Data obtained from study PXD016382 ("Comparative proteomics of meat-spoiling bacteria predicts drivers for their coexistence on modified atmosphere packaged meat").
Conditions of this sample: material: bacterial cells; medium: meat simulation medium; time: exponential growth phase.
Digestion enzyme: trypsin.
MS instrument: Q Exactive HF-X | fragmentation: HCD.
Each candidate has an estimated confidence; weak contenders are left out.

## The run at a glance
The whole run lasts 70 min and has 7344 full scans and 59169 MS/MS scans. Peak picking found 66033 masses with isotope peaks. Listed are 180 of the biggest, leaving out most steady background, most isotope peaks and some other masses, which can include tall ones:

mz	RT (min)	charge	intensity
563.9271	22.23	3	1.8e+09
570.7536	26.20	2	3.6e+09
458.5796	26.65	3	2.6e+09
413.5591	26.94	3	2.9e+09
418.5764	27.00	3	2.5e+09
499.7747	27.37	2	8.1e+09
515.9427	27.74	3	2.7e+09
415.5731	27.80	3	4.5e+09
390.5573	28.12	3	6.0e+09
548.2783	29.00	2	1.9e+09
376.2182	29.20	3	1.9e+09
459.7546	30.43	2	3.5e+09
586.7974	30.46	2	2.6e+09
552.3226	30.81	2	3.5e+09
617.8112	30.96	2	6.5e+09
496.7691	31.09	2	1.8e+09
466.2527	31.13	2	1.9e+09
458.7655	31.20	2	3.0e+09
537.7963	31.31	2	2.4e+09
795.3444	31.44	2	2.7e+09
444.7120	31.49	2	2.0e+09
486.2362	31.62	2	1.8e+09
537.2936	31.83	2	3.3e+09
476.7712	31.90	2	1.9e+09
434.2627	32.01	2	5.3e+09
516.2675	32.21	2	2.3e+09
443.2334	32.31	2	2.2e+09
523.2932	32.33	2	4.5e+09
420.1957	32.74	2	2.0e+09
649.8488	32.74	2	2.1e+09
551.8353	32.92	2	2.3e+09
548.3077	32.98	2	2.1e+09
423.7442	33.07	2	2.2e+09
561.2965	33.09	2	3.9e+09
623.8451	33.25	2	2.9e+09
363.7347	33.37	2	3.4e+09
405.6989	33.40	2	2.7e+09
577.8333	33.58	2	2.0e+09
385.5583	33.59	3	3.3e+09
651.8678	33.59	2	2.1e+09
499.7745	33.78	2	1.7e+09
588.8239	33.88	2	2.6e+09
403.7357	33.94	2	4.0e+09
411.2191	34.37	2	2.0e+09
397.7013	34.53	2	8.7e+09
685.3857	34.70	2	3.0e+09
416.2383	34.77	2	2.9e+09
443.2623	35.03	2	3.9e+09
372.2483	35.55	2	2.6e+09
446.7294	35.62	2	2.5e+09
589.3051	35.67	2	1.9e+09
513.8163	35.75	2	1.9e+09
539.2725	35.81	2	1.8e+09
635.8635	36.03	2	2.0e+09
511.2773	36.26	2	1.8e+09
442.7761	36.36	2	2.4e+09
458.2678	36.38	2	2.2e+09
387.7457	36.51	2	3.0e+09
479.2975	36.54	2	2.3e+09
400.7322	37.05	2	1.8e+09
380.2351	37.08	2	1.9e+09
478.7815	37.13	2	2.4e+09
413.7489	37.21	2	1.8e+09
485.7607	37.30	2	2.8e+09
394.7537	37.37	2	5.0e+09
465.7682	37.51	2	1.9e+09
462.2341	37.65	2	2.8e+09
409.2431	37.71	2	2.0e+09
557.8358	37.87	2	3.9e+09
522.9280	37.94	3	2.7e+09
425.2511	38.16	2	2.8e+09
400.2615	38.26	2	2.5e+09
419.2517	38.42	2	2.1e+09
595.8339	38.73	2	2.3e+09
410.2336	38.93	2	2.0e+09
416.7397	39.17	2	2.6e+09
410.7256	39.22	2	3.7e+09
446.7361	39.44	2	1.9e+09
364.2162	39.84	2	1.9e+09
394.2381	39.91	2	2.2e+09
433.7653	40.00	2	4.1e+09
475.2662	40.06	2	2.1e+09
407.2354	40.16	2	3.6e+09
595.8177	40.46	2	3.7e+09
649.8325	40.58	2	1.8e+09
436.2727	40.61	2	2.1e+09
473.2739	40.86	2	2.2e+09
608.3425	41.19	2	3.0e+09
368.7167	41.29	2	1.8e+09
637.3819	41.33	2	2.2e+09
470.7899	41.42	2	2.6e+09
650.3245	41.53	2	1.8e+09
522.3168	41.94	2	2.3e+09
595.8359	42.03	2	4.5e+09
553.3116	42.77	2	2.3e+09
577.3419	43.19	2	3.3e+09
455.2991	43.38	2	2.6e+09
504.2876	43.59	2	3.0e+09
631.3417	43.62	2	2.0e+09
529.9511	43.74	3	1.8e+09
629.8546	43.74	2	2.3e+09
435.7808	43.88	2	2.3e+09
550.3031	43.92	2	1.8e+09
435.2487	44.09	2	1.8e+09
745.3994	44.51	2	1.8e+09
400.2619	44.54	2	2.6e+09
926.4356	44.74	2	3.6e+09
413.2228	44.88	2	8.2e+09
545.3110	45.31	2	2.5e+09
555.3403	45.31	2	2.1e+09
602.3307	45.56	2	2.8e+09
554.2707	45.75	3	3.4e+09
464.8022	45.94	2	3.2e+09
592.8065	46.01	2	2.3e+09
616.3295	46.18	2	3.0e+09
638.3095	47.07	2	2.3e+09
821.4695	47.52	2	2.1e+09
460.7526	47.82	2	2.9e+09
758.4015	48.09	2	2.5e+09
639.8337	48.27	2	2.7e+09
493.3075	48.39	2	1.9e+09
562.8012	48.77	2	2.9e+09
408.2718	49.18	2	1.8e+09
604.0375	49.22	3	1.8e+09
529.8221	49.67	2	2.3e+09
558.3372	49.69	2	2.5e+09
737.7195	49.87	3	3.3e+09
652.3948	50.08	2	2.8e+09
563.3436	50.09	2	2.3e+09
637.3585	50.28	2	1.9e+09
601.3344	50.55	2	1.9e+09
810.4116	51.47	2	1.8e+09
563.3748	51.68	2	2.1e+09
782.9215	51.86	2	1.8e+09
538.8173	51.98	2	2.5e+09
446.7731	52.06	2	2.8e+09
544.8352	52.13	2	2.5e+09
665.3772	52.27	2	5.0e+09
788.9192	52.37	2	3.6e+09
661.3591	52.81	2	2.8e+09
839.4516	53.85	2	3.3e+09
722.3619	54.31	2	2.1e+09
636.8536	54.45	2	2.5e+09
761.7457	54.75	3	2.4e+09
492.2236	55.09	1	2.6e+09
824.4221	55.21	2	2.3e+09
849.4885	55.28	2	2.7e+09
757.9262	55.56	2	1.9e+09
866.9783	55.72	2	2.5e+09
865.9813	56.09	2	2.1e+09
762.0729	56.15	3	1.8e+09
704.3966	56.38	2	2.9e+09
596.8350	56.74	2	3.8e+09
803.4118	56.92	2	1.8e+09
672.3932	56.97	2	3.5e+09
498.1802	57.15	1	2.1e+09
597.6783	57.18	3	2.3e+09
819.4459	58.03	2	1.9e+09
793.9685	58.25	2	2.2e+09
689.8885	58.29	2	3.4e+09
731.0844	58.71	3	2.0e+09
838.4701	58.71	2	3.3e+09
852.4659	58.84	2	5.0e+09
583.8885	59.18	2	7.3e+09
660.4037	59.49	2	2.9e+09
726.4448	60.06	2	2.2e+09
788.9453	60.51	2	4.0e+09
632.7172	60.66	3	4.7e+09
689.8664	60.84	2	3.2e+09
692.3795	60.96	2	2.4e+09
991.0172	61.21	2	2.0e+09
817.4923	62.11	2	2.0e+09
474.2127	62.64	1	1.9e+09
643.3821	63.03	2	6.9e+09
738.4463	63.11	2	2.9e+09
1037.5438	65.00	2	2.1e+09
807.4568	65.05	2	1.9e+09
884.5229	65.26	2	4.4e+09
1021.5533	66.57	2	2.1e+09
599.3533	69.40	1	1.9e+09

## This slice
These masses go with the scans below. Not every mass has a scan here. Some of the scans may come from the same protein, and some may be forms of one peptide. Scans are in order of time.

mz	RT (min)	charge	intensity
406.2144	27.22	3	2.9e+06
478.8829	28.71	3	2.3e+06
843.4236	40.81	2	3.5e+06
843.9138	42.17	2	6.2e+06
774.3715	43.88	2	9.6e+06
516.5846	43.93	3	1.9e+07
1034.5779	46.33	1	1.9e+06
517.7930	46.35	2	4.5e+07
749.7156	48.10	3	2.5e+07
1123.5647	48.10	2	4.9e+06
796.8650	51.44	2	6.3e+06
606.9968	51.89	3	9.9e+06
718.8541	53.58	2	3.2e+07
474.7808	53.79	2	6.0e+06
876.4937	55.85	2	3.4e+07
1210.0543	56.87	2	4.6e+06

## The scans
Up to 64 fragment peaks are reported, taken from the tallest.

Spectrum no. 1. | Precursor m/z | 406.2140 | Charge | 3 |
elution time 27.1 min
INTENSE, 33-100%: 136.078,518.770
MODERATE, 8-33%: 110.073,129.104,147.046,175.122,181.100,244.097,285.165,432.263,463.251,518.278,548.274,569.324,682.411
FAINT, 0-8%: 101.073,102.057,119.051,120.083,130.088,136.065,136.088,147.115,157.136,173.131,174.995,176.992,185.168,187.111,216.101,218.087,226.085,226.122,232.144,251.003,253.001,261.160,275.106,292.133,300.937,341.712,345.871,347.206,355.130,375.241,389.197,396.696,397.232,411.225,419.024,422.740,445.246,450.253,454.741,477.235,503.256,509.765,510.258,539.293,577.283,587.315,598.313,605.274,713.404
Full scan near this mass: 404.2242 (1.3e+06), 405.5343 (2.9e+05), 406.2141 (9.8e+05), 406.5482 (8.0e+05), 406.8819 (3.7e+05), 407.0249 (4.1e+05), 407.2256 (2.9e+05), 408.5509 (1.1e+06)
First choice: YQNELHGTVR (secure)
Fragment ions: 175.122 is y(1), 375.241 is y(3), 432.263 is y(4), 569.324 is y(5), 285.165 is y(5)++, 682.411 is y(6), 341.712 is y(6)++, 463.251 is y(8)++, 292.133 is b(2), 454.741 is y(8)-NH3++, 518.278 is y(9)-H2O++, 518.770 is y(9)-NH3++, 275.106 is b(2)-NH3, 216.101 is NE-CO internal, 226.085 is NE-H2O internal, 244.097 is NE internal, 101.073 is Imm-Q, 102.057 is Imm-E, 110.073 is Imm-H, 136.078 is Imm-Y

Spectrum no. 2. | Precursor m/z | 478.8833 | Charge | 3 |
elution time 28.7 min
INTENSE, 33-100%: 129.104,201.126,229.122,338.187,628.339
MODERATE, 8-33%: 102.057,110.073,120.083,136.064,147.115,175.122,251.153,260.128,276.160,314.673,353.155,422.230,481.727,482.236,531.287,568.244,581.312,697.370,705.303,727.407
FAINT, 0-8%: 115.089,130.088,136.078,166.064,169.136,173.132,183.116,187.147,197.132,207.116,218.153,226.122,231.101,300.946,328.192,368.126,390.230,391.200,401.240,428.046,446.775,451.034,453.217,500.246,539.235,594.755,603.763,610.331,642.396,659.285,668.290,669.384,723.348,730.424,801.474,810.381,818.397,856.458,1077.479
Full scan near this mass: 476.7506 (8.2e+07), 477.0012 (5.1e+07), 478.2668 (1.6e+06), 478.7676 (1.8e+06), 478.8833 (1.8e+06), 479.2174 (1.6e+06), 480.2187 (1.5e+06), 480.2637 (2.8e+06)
First choice: VEEDGSIHDDYR (secure)
Fragment ions: 175.122 is y(1), 338.187 is y(2), 453.217 is y(3), 568.244 is y(4), 705.303 is y(5), 353.155 is y(5)++, 818.397 is y(6), 481.727 is y(8)++, 1077.479 is y(9), 539.235 is y(9)++, 603.763 is y(10)++, 668.290 is y(11)++, 229.122 is b(2), 594.755 is y(10)-H2O++, 659.285 is y(11)-H2O++, 201.126 is a(2), 251.153 is IH internal, 368.126 is HDD internal, 102.057 is Imm-E, 110.073 is Imm-H, 136.078 is Imm-Y
Another precursor seems to contribute: VEVPPSEAK, charge 2, m/z 478.27; its peaks: 147.115 is y(1), 218.153 is y(2), 328.192 is b(3), 531.287 is y(5), 628.339 is y(6), 727.407 is y(7), 856.458 is y(8)

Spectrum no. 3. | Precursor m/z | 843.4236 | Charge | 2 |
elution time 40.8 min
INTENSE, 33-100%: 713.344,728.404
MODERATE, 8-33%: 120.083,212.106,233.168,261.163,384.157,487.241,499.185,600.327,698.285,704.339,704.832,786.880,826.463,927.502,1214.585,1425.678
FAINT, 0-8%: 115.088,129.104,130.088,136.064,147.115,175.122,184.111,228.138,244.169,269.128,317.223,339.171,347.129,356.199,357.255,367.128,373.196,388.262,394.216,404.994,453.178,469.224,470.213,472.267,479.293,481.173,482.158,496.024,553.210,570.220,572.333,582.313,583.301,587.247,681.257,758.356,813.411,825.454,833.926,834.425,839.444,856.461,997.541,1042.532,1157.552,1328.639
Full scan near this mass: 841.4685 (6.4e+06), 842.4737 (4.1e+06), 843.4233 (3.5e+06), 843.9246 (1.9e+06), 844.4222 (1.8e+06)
First choice: IFPNGDDAQPNEAGLK (secure)
Fragment ions: 147.115 is y(1), 317.223 is y(3), 388.262 is y(4), 728.404 is y(7), 856.461 is y(8), 927.502 is y(9), 1042.532 is y(10), 1157.552 is y(11), 1214.585 is y(12), 1425.678 is y(14), 713.344 is y(14)++, 786.880 is y(15)++, 261.163 is b(2), 472.267 is b(4), 129.104 is y(1)-H2O, 130.088 is y(1)-NH3, 839.444 is y(8)-NH3, 704.339 is y(14)-H2O++, 704.832 is y(14)-NH3++, 233.168 is a(2), 184.111 is PN-CO internal, 212.106 is PN internal, 269.128 is PNG internal, 384.157 is PNGD internal, 499.185 is PNGDD internal, 570.220 is PNGDDA internal, 120.083 is Imm-F

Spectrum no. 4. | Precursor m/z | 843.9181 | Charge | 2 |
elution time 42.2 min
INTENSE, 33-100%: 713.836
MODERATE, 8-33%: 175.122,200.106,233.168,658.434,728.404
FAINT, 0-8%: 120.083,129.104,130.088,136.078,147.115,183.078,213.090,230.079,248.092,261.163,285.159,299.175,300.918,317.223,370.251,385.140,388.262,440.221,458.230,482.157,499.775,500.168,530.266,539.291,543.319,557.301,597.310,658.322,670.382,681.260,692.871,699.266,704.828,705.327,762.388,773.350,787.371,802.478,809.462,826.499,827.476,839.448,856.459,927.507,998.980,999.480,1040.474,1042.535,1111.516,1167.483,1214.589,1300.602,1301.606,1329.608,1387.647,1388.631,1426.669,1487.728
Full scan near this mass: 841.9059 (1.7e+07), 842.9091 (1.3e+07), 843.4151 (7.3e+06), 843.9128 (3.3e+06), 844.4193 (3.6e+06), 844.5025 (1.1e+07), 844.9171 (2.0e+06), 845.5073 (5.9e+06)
Relative to scan 3, the neutral mass is about 0.99 Da heavier. Recurring here: that scan's y(1), y(3), y(4), y(7), y(8), y(9), y(10) and y(12). Shifted by that mass, divided by the ion's charge: scan 3's y(14) to 1426.669, y(14)++ to 713.836, y(15)++ to 787.371.
First choice: IFPN[Deamidated]GDDAQPNEAGLK (secure)
Fragment ions: 147.115 is y(1), 317.223 is y(3), 388.262 is y(4), 728.404 is y(7), 856.459 is y(8), 927.507 is y(9), 1042.535 is y(10), 1214.589 is y(12), 1329.608 is y(13), 1426.669 is y(14), 713.836 is y(14)++, 787.371 is y(15)++, 261.163 is b(2), 530.266 is b(5), 129.104 is y(1)-H2O, 130.088 is y(1)-NH3, 370.251 is y(4)-H2O, 839.448 is y(8)-NH3, 704.828 is y(14)-H2O++, 705.327 is y(14)-NH3++, 233.168 is a(2), 200.106 is AQ internal, 213.090 is PN[Deamidated] internal, 385.140 is PN[Deamidated]GD internal, 500.168 is PN[Deamidated]GDD internal, 120.083 is Imm-F

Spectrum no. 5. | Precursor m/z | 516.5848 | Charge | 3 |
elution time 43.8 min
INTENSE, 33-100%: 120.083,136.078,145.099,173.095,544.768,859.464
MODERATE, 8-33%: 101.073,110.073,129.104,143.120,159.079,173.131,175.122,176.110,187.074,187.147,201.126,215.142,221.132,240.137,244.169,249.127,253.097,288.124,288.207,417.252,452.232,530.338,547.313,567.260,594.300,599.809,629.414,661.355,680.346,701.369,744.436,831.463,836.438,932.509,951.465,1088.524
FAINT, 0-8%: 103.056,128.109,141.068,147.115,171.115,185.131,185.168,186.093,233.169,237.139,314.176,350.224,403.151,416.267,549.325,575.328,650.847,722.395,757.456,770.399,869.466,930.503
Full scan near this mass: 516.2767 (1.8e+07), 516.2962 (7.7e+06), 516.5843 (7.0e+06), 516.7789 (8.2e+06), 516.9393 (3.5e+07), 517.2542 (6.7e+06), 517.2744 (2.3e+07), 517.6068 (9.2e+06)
First choice: GEYPTYAHSFFTK (favoured)
Fragment ions: 147.115 is y(1), 599.809 is y(10)++, 187.074 is b(2), 159.079 is a(2), 110.073 is Imm-H, 120.083 is Imm-F, 136.078 is Imm-Y

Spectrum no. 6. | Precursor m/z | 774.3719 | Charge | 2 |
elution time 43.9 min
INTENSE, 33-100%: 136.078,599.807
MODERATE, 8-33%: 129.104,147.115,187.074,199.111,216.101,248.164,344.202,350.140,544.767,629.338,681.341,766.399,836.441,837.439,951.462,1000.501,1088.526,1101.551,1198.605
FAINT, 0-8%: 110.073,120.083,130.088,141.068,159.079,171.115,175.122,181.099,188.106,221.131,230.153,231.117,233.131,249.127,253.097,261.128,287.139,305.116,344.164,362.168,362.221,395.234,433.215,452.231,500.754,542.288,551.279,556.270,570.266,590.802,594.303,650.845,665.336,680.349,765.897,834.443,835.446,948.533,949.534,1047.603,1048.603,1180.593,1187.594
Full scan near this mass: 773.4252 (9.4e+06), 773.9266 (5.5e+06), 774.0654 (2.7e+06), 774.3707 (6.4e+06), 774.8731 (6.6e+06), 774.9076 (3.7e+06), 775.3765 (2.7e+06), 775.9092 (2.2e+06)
First choice: GEYPTYAHSFFTK (secure)
Fragment ions: 147.115 is y(1), 248.164 is y(2), 395.234 is y(3), 629.338 is y(5), 766.399 is y(6), 837.439 is y(7), 1000.501 is y(8), 500.754 is y(8)++, 1101.551 is y(9), 551.279 is y(9)++, 1198.605 is y(10), 599.807 is y(10)++, 681.341 is y(11)++, 187.074 is b(2), 350.140 is b(3), 129.104 is y(1)-H2O, 130.088 is y(1)-NH3, 230.153 is y(2)-H2O, 1180.593 is y(10)-H2O, 590.802 is y(10)-H2O++, 159.079 is a(2), 171.115 is PT-CO internal, 181.099 is PT-H2O internal, 199.111 is PT internal, 221.131 is FT-CO internal, 231.117 is FT-H2O internal, 233.131 is YP-CO internal, 249.127 is FT internal, 261.128 is YP internal, 433.215 is PTYA internal, 110.073 is Imm-H, 120.083 is Imm-F, 136.078 is Imm-Y

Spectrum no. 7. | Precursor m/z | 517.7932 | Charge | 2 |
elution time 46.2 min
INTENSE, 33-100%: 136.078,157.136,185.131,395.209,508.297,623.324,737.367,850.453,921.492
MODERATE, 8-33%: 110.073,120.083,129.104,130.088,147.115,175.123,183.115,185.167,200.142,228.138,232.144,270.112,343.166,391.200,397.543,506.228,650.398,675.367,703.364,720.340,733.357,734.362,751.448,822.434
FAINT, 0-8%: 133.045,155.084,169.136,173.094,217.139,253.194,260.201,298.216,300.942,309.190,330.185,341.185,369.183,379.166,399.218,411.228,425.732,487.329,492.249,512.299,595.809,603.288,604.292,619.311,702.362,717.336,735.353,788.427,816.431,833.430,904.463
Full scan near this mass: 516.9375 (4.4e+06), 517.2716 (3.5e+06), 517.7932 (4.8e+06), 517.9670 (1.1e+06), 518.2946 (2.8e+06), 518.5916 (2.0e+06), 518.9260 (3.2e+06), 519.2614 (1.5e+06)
First choice: IALNDLYGR (secure)
Fragment ions: 175.123 is y(1), 232.144 is y(2), 395.209 is y(3), 508.297 is y(4), 623.324 is y(5), 737.367 is y(6), 850.453 is y(7), 425.732 is y(7)++, 921.492 is y(8), 185.131 is b(2), 298.216 is b(3), 720.340 is y(6)-NH3, 833.430 is y(7)-NH3, 904.463 is y(8)-NH3, 157.136 is a(2), 200.142 is LN-CO internal, 228.138 is LN internal, 343.166 is LND internal, 136.078 is Imm-Y
Another precursor seems to contribute: KEVMDVLNIDSER, charge 3, m/z 516.60; its peaks: 391.200 is y(3), 506.228 is y(4), 603.288 is b(5), 619.311 is y(5), 702.362 is b(6), 733.357 is y(6)

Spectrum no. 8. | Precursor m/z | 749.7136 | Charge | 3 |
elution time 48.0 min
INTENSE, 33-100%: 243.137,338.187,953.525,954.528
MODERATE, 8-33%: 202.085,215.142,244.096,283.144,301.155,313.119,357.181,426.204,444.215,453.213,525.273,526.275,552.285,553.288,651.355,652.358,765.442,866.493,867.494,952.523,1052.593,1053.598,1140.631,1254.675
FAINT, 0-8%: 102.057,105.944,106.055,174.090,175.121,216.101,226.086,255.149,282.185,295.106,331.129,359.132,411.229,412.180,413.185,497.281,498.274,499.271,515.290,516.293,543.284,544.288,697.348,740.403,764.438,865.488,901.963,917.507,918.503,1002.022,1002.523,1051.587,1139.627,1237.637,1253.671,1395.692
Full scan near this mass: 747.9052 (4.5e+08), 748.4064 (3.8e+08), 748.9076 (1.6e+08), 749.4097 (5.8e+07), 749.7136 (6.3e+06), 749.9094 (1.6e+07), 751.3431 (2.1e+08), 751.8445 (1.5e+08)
First choice: NESLNNNFQALHNQFVASAK at M+1 (uncertain)
Fragment ions: 901.963 is y(16)++, 1002.022 is y(18)++, 244.096 is b(2), 331.129 is b(3), 444.215 is b(4), 226.086 is b(2)-H2O, 313.119 is b(3)-H2O, 426.204 is b(4)-H2O, 216.101 is a(2), 102.057 is Imm-E, 1002.523 is y(18)++ 13C

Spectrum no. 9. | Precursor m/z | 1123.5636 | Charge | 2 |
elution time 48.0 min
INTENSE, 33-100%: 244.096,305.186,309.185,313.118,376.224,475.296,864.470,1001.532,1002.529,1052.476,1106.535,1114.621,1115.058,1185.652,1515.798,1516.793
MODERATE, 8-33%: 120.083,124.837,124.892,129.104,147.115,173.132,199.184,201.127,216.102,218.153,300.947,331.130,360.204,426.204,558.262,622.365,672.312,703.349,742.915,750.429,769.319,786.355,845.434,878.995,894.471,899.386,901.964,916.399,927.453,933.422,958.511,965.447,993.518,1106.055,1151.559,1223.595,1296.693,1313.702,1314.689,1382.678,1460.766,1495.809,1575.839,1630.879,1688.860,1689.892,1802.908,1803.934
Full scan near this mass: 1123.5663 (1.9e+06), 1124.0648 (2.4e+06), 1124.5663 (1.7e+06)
First choice: NESLNNNFQALHNQFVASAK (secure)
Fragment ions: 147.115 is y(1), 218.153 is y(2), 305.186 is y(3), 376.224 is y(4), 475.296 is y(5), 622.365 is y(6), 750.429 is y(7), 864.470 is y(8), 1001.532 is y(9), 1114.621 is y(10), 1185.652 is y(11), 1313.702 is y(12), 1460.766 is y(13), 1688.860 is y(15), 1802.908 is y(16), 901.964 is y(16)++, 958.511 is y(17)++, 244.096 is b(2), 331.130 is b(3), 558.262 is b(5), 672.312 is b(6), 786.355 is b(7), 933.422 is b(8), 1382.678 is b(12), 129.104 is y(1)-H2O, 201.127 is y(2)-NH3, 1296.693 is y(12)-NH3, 993.518 is y(18)-NH3++, 313.118 is b(3)-H2O, 426.204 is b(4)-H2O, 769.319 is b(7)-NH3, 916.399 is b(8)-NH3, 927.453 is b(16)-NH3++, 216.102 is a(2), 1115.058 is prec-NH3++, 120.083 is Imm-F, 1002.529 is y(9) 13C

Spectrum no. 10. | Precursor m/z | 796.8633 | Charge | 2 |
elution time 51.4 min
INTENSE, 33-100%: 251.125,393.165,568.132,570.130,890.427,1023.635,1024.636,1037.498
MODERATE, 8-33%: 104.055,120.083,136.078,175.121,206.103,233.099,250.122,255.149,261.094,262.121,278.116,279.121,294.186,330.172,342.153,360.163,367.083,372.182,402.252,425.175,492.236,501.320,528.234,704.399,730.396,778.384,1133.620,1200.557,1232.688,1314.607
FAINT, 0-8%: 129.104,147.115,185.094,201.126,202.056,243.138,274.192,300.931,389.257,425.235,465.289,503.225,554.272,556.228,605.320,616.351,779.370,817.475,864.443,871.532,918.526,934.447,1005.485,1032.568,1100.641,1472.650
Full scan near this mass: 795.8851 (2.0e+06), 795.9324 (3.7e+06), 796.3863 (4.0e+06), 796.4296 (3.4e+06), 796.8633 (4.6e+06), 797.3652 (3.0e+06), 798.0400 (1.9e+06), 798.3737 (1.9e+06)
First choice: MFNYFC[Carbamidomethyl]NDVQVR (secure)
Fragment ions: 175.121 is y(1), 274.192 is y(2), 402.252 is y(3), 501.320 is y(4), 616.351 is y(5), 730.396 is y(6), 890.427 is y(7), 1037.498 is y(8), 1200.557 is y(9), 1314.607 is y(10), 279.121 is b(2), 393.165 is b(3), 556.228 is b(4), 251.125 is a(2), 528.234 is a(4), 104.055 is Imm-M, 120.083 is Imm-F, 136.078 is Imm-Y
Another precursor seems to contribute: EMVVTNTIVLTEDK, charge 2, m/z 796.43; its peaks: 147.115 is y(1), 261.094 is b(2), 360.163 is b(3), 492.236 is y(4), 605.320 is y(5), 817.475 is y(7), 918.526 is y(8), 1032.568 is y(9), 1133.620 is y(10), 1232.688 is y(11)

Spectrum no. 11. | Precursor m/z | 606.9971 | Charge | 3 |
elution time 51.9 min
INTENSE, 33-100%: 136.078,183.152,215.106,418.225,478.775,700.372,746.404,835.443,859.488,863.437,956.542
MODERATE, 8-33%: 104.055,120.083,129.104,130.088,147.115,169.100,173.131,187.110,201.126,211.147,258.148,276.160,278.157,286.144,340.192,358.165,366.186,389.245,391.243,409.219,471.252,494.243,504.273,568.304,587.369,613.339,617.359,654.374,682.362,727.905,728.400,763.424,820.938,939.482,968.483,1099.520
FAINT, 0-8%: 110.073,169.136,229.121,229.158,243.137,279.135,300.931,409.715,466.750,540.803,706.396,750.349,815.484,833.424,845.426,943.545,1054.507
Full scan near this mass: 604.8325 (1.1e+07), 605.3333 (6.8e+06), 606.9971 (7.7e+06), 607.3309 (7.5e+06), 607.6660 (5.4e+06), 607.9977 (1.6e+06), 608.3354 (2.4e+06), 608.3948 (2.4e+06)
First choice: LLRDDSYPLEIDLEK (secure)
Fragment ions: 147.115 is y(1), 276.160 is y(2), 389.245 is y(3), 504.273 is y(4), 617.359 is y(5), 746.404 is y(6), 859.488 is y(7), 956.542 is y(8), 478.775 is y(8)++, 613.339 is b(5), 700.372 is b(6), 863.437 is b(7), 129.104 is y(1)-H2O, 130.088 is y(1)-NH3, 258.148 is y(2)-H2O, 682.362 is b(6)-H2O, 845.426 is b(7)-H2O, 835.443 is a(7), 183.152 is PL-CO internal, 201.126 is ID-CO internal, 211.147 is PL internal, 229.121 is ID internal, 243.137 is LE internal, 340.192 is PLE internal, 358.165 is EID internal, 471.252 is LEID internal, 568.304 is PLEID internal, 136.078 is Imm-Y

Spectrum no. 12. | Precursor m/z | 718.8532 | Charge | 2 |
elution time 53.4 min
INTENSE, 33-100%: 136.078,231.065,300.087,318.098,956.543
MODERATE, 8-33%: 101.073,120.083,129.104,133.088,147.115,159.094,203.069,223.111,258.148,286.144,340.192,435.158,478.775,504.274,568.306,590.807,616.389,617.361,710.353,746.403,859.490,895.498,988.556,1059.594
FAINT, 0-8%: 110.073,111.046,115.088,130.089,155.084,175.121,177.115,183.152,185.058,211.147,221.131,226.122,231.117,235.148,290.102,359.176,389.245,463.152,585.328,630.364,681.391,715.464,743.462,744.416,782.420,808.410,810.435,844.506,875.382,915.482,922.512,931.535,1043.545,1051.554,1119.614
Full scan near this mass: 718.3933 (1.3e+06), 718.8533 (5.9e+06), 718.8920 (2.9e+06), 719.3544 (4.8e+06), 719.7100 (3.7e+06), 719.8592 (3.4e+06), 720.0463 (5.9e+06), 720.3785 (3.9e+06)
Compared with scan 11, this peptide measures about 382.28 Da lighter. Shared peaks include that scan's y(1), y(3), y(4), y(5), y(6), y(7), y(8) and y(8)++. Moved by the same mass: that scan's b(5) to 231.065 (b(2) here), b(6) to 318.098 (b(3) here).
First choice: DDSYPLEIDLEK (secure)
Fragment ions: 147.115 is y(1), 389.245 is y(3), 504.274 is y(4), 617.361 is y(5), 746.403 is y(6), 859.490 is y(7), 956.543 is y(8), 478.775 is y(8)++, 1119.614 is y(9), 231.065 is b(2), 318.098 is b(3), 129.104 is y(1)-H2O, 130.089 is y(1)-NH3, 258.148 is y(2)-H2O, 300.087 is b(3)-H2O, 463.152 is b(4)-H2O, 203.069 is a(2), 290.102 is a(3), 183.152 is PL-CO internal, 211.147 is PL internal, 340.192 is PLE internal, 568.306 is PLEID internal, 681.391 is PLEIDL internal, 136.078 is Imm-Y

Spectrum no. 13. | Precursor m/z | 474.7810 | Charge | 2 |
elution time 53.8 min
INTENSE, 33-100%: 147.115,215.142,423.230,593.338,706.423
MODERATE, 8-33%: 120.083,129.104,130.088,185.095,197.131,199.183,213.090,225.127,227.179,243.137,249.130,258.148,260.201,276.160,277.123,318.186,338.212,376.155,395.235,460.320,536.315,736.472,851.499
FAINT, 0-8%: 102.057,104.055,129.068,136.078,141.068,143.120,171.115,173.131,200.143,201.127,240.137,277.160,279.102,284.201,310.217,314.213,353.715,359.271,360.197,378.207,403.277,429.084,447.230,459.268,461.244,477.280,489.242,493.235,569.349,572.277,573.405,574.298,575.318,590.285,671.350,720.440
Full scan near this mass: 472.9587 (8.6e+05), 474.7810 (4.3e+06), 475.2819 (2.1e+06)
First choice: ELIGLFEK (secure)
Fragment ions: 147.115 is y(1), 276.160 is y(2), 423.230 is y(3), 536.315 is y(4), 593.338 is y(5), 706.423 is y(6), 353.715 is y(6)++, 243.137 is b(2), 129.104 is y(1)-H2O, 130.088 is y(1)-NH3, 258.148 is y(2)-H2O, 225.127 is b(2)-H2O, 338.212 is b(3)-H2O, 395.235 is b(4)-H2O, 102.057 is a(1), 215.142 is a(2), 143.120 is IG-CO internal, 171.115 is IG internal, 199.183 is LI-CO internal, 227.179 is LI internal, 277.123 is FE internal, 284.201 is LIG internal, 318.186 is GLF internal, 447.230 is GLFE internal, 120.083 is Imm-F

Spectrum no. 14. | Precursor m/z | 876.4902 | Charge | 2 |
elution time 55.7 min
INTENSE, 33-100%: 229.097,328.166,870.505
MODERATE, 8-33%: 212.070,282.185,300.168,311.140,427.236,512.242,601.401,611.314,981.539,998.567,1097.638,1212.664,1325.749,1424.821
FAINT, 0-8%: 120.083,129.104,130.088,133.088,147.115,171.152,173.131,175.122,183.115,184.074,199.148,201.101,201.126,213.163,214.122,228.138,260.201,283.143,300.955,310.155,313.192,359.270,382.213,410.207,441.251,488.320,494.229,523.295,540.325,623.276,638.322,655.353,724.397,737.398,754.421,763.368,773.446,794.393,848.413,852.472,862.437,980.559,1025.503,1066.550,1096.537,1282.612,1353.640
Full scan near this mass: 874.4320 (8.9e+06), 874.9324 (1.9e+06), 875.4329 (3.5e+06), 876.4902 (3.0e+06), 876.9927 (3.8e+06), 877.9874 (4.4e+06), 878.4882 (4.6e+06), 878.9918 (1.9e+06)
First choice: NNVVLDVQPGDLEVIK (secure)
Fragment ions: 147.115 is y(1), 260.201 is y(2), 359.270 is y(3), 601.401 is y(5), 773.446 is y(7), 870.505 is y(8), 998.567 is y(9), 1097.638 is y(10), 1212.664 is y(11), 1325.749 is y(12), 1424.821 is y(13), 229.097 is b(2), 328.166 is b(3), 427.236 is b(4), 540.325 is b(5), 655.353 is b(6), 754.421 is b(7), 129.104 is y(1)-H2O, 130.088 is y(1)-NH3, 980.559 is y(9)-H2O, 981.539 is y(9)-NH3, 212.070 is b(2)-NH3, 310.155 is b(3)-H2O, 311.140 is b(3)-NH3, 410.207 is b(4)-NH3, 523.295 is b(5)-NH3, 638.322 is b(6)-NH3, 737.398 is b(7)-NH3, 201.101 is a(2), 300.168 is a(3), 171.152 is VV-CO internal, 199.148 is VV internal, 213.163 is VL internal, 214.122 is NV internal, 228.138 is VQ internal, 283.143 is QPG internal, 313.192 is NVV internal, 382.213 is VQPG internal, 512.242 is PGDLE internal, 611.314 is PGDLEV internal

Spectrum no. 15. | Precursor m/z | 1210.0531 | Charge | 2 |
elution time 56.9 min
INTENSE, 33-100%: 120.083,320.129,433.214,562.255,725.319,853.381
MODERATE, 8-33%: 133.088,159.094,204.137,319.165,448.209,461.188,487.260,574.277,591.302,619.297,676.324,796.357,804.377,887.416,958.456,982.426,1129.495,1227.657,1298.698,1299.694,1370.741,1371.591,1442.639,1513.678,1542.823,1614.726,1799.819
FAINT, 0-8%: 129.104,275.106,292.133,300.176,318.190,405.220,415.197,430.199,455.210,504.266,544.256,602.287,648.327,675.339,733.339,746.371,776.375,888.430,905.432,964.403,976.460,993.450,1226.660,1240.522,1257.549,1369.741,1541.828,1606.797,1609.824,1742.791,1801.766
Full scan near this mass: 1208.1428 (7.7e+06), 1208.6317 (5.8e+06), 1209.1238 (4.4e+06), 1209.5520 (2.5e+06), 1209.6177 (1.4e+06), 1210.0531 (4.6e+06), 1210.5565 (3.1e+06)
First choice: DGFLWGGATAANQFEGAYNEDGK at M+1 (secure)
Fragment ions: 204.137 is y(2), 319.165 is y(3), 448.209 is y(4), 562.255 is y(5), 725.319 is y(6), 796.357 is y(7), 853.381 is y(8), 982.426 is y(9), 1129.495 is y(10), 1257.549 is y(11), 1371.591 is y(12), 1442.639 is y(13), 1513.678 is y(14), 1614.726 is y(15), 1742.791 is y(17), 1799.819 is y(18), 993.450 is y(19)++, 320.129 is b(3), 433.214 is b(4), 619.297 is b(5), 676.324 is b(6), 733.339 is b(7), 804.377 is b(8), 905.432 is b(9), 976.460 is b(10), 129.104 is y(1)-H2O, 430.199 is y(4)-H2O, 1240.522 is y(11)-NH3, 887.416 is b(9)-H2O, 958.456 is b(10)-H2O, 292.133 is a(3), 405.220 is a(4), 591.302 is a(5), 648.327 is a(6), 300.176 is LW internal, 504.266 is GFLW internal, 120.083 is Imm-F, 159.094 is Imm-W

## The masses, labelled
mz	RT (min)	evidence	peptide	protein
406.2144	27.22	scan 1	YQNELHGTVR	Putative amidohydrolase, amaA (A0A2X0QXY6)
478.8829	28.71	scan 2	VEEDGSIHDDYR	Glycoside hydrolase family 1 protein (A0A291C192)
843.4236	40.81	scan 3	IFPNGDDAQPNEAGLK	Glycoside hydrolase family 1 protein (A0A291C192)
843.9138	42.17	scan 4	IFPN[Deamidated]GDDAQPNEAGLK	Glycoside hydrolase family 1 protein (A0A291C192)
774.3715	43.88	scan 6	GEYPTYAHSFFTK	Glycoside hydrolase family 1 protein (A0A291C192)
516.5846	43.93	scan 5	GEYPTYAHSFFTK (uncertain)	Glycoside hydrolase family 1 protein (A0A291C192), if the peptide is right
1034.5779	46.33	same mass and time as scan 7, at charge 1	IALNDLYGR	Glycoside hydrolase family 1 protein (A0A291C192)
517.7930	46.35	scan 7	IALNDLYGR	Glycoside hydrolase family 1 protein (A0A291C192)
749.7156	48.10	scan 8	NESLNNNFQALHNQFVASAK at M+1 (only a guess)	Glycoside hydrolase family 1 protein (A0A291C192), if the peptide is right
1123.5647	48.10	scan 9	NESLNNNFQALHNQFVASAK	Glycoside hydrolase family 1 protein (A0A291C192)
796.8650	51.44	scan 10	MFNYFC[Carbamidomethyl]NDVQVR	Glycoside hydrolase family 1 protein (A0A291C192)
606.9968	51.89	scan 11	LLRDDSYPLEIDLEK	Glycoside hydrolase family 1 protein (A0A291C192)
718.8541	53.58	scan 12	DDSYPLEIDLEK	Glycoside hydrolase family 1 protein (A0A291C192)
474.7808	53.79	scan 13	ELIGLFEK	Glycoside hydrolase family 1 protein (A0A291C192)
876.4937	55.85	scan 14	NNVVLDVQPGDLEVIK	Glycoside hydrolase family 1 protein (A0A291C192)
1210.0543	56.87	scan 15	DGFLWGGATAANQFEGAYNEDGK at M+1	Glycoside hydrolase family 1 protein (A0A291C192)

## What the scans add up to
- Scans 2, 3, 4, 6, 7, 9, 10, 11, 12, 13, 14 and 15: 11 peptides of Glycoside hydrolase family 1 protein (CNY62_04770, A0A291C192). These scans cover residues 7-29, 46-60, 99-114, 154-161, 198-217, 259-299, 355-363 and 381-392 of its 476 residues. Scans 5 and 8 may belong here too.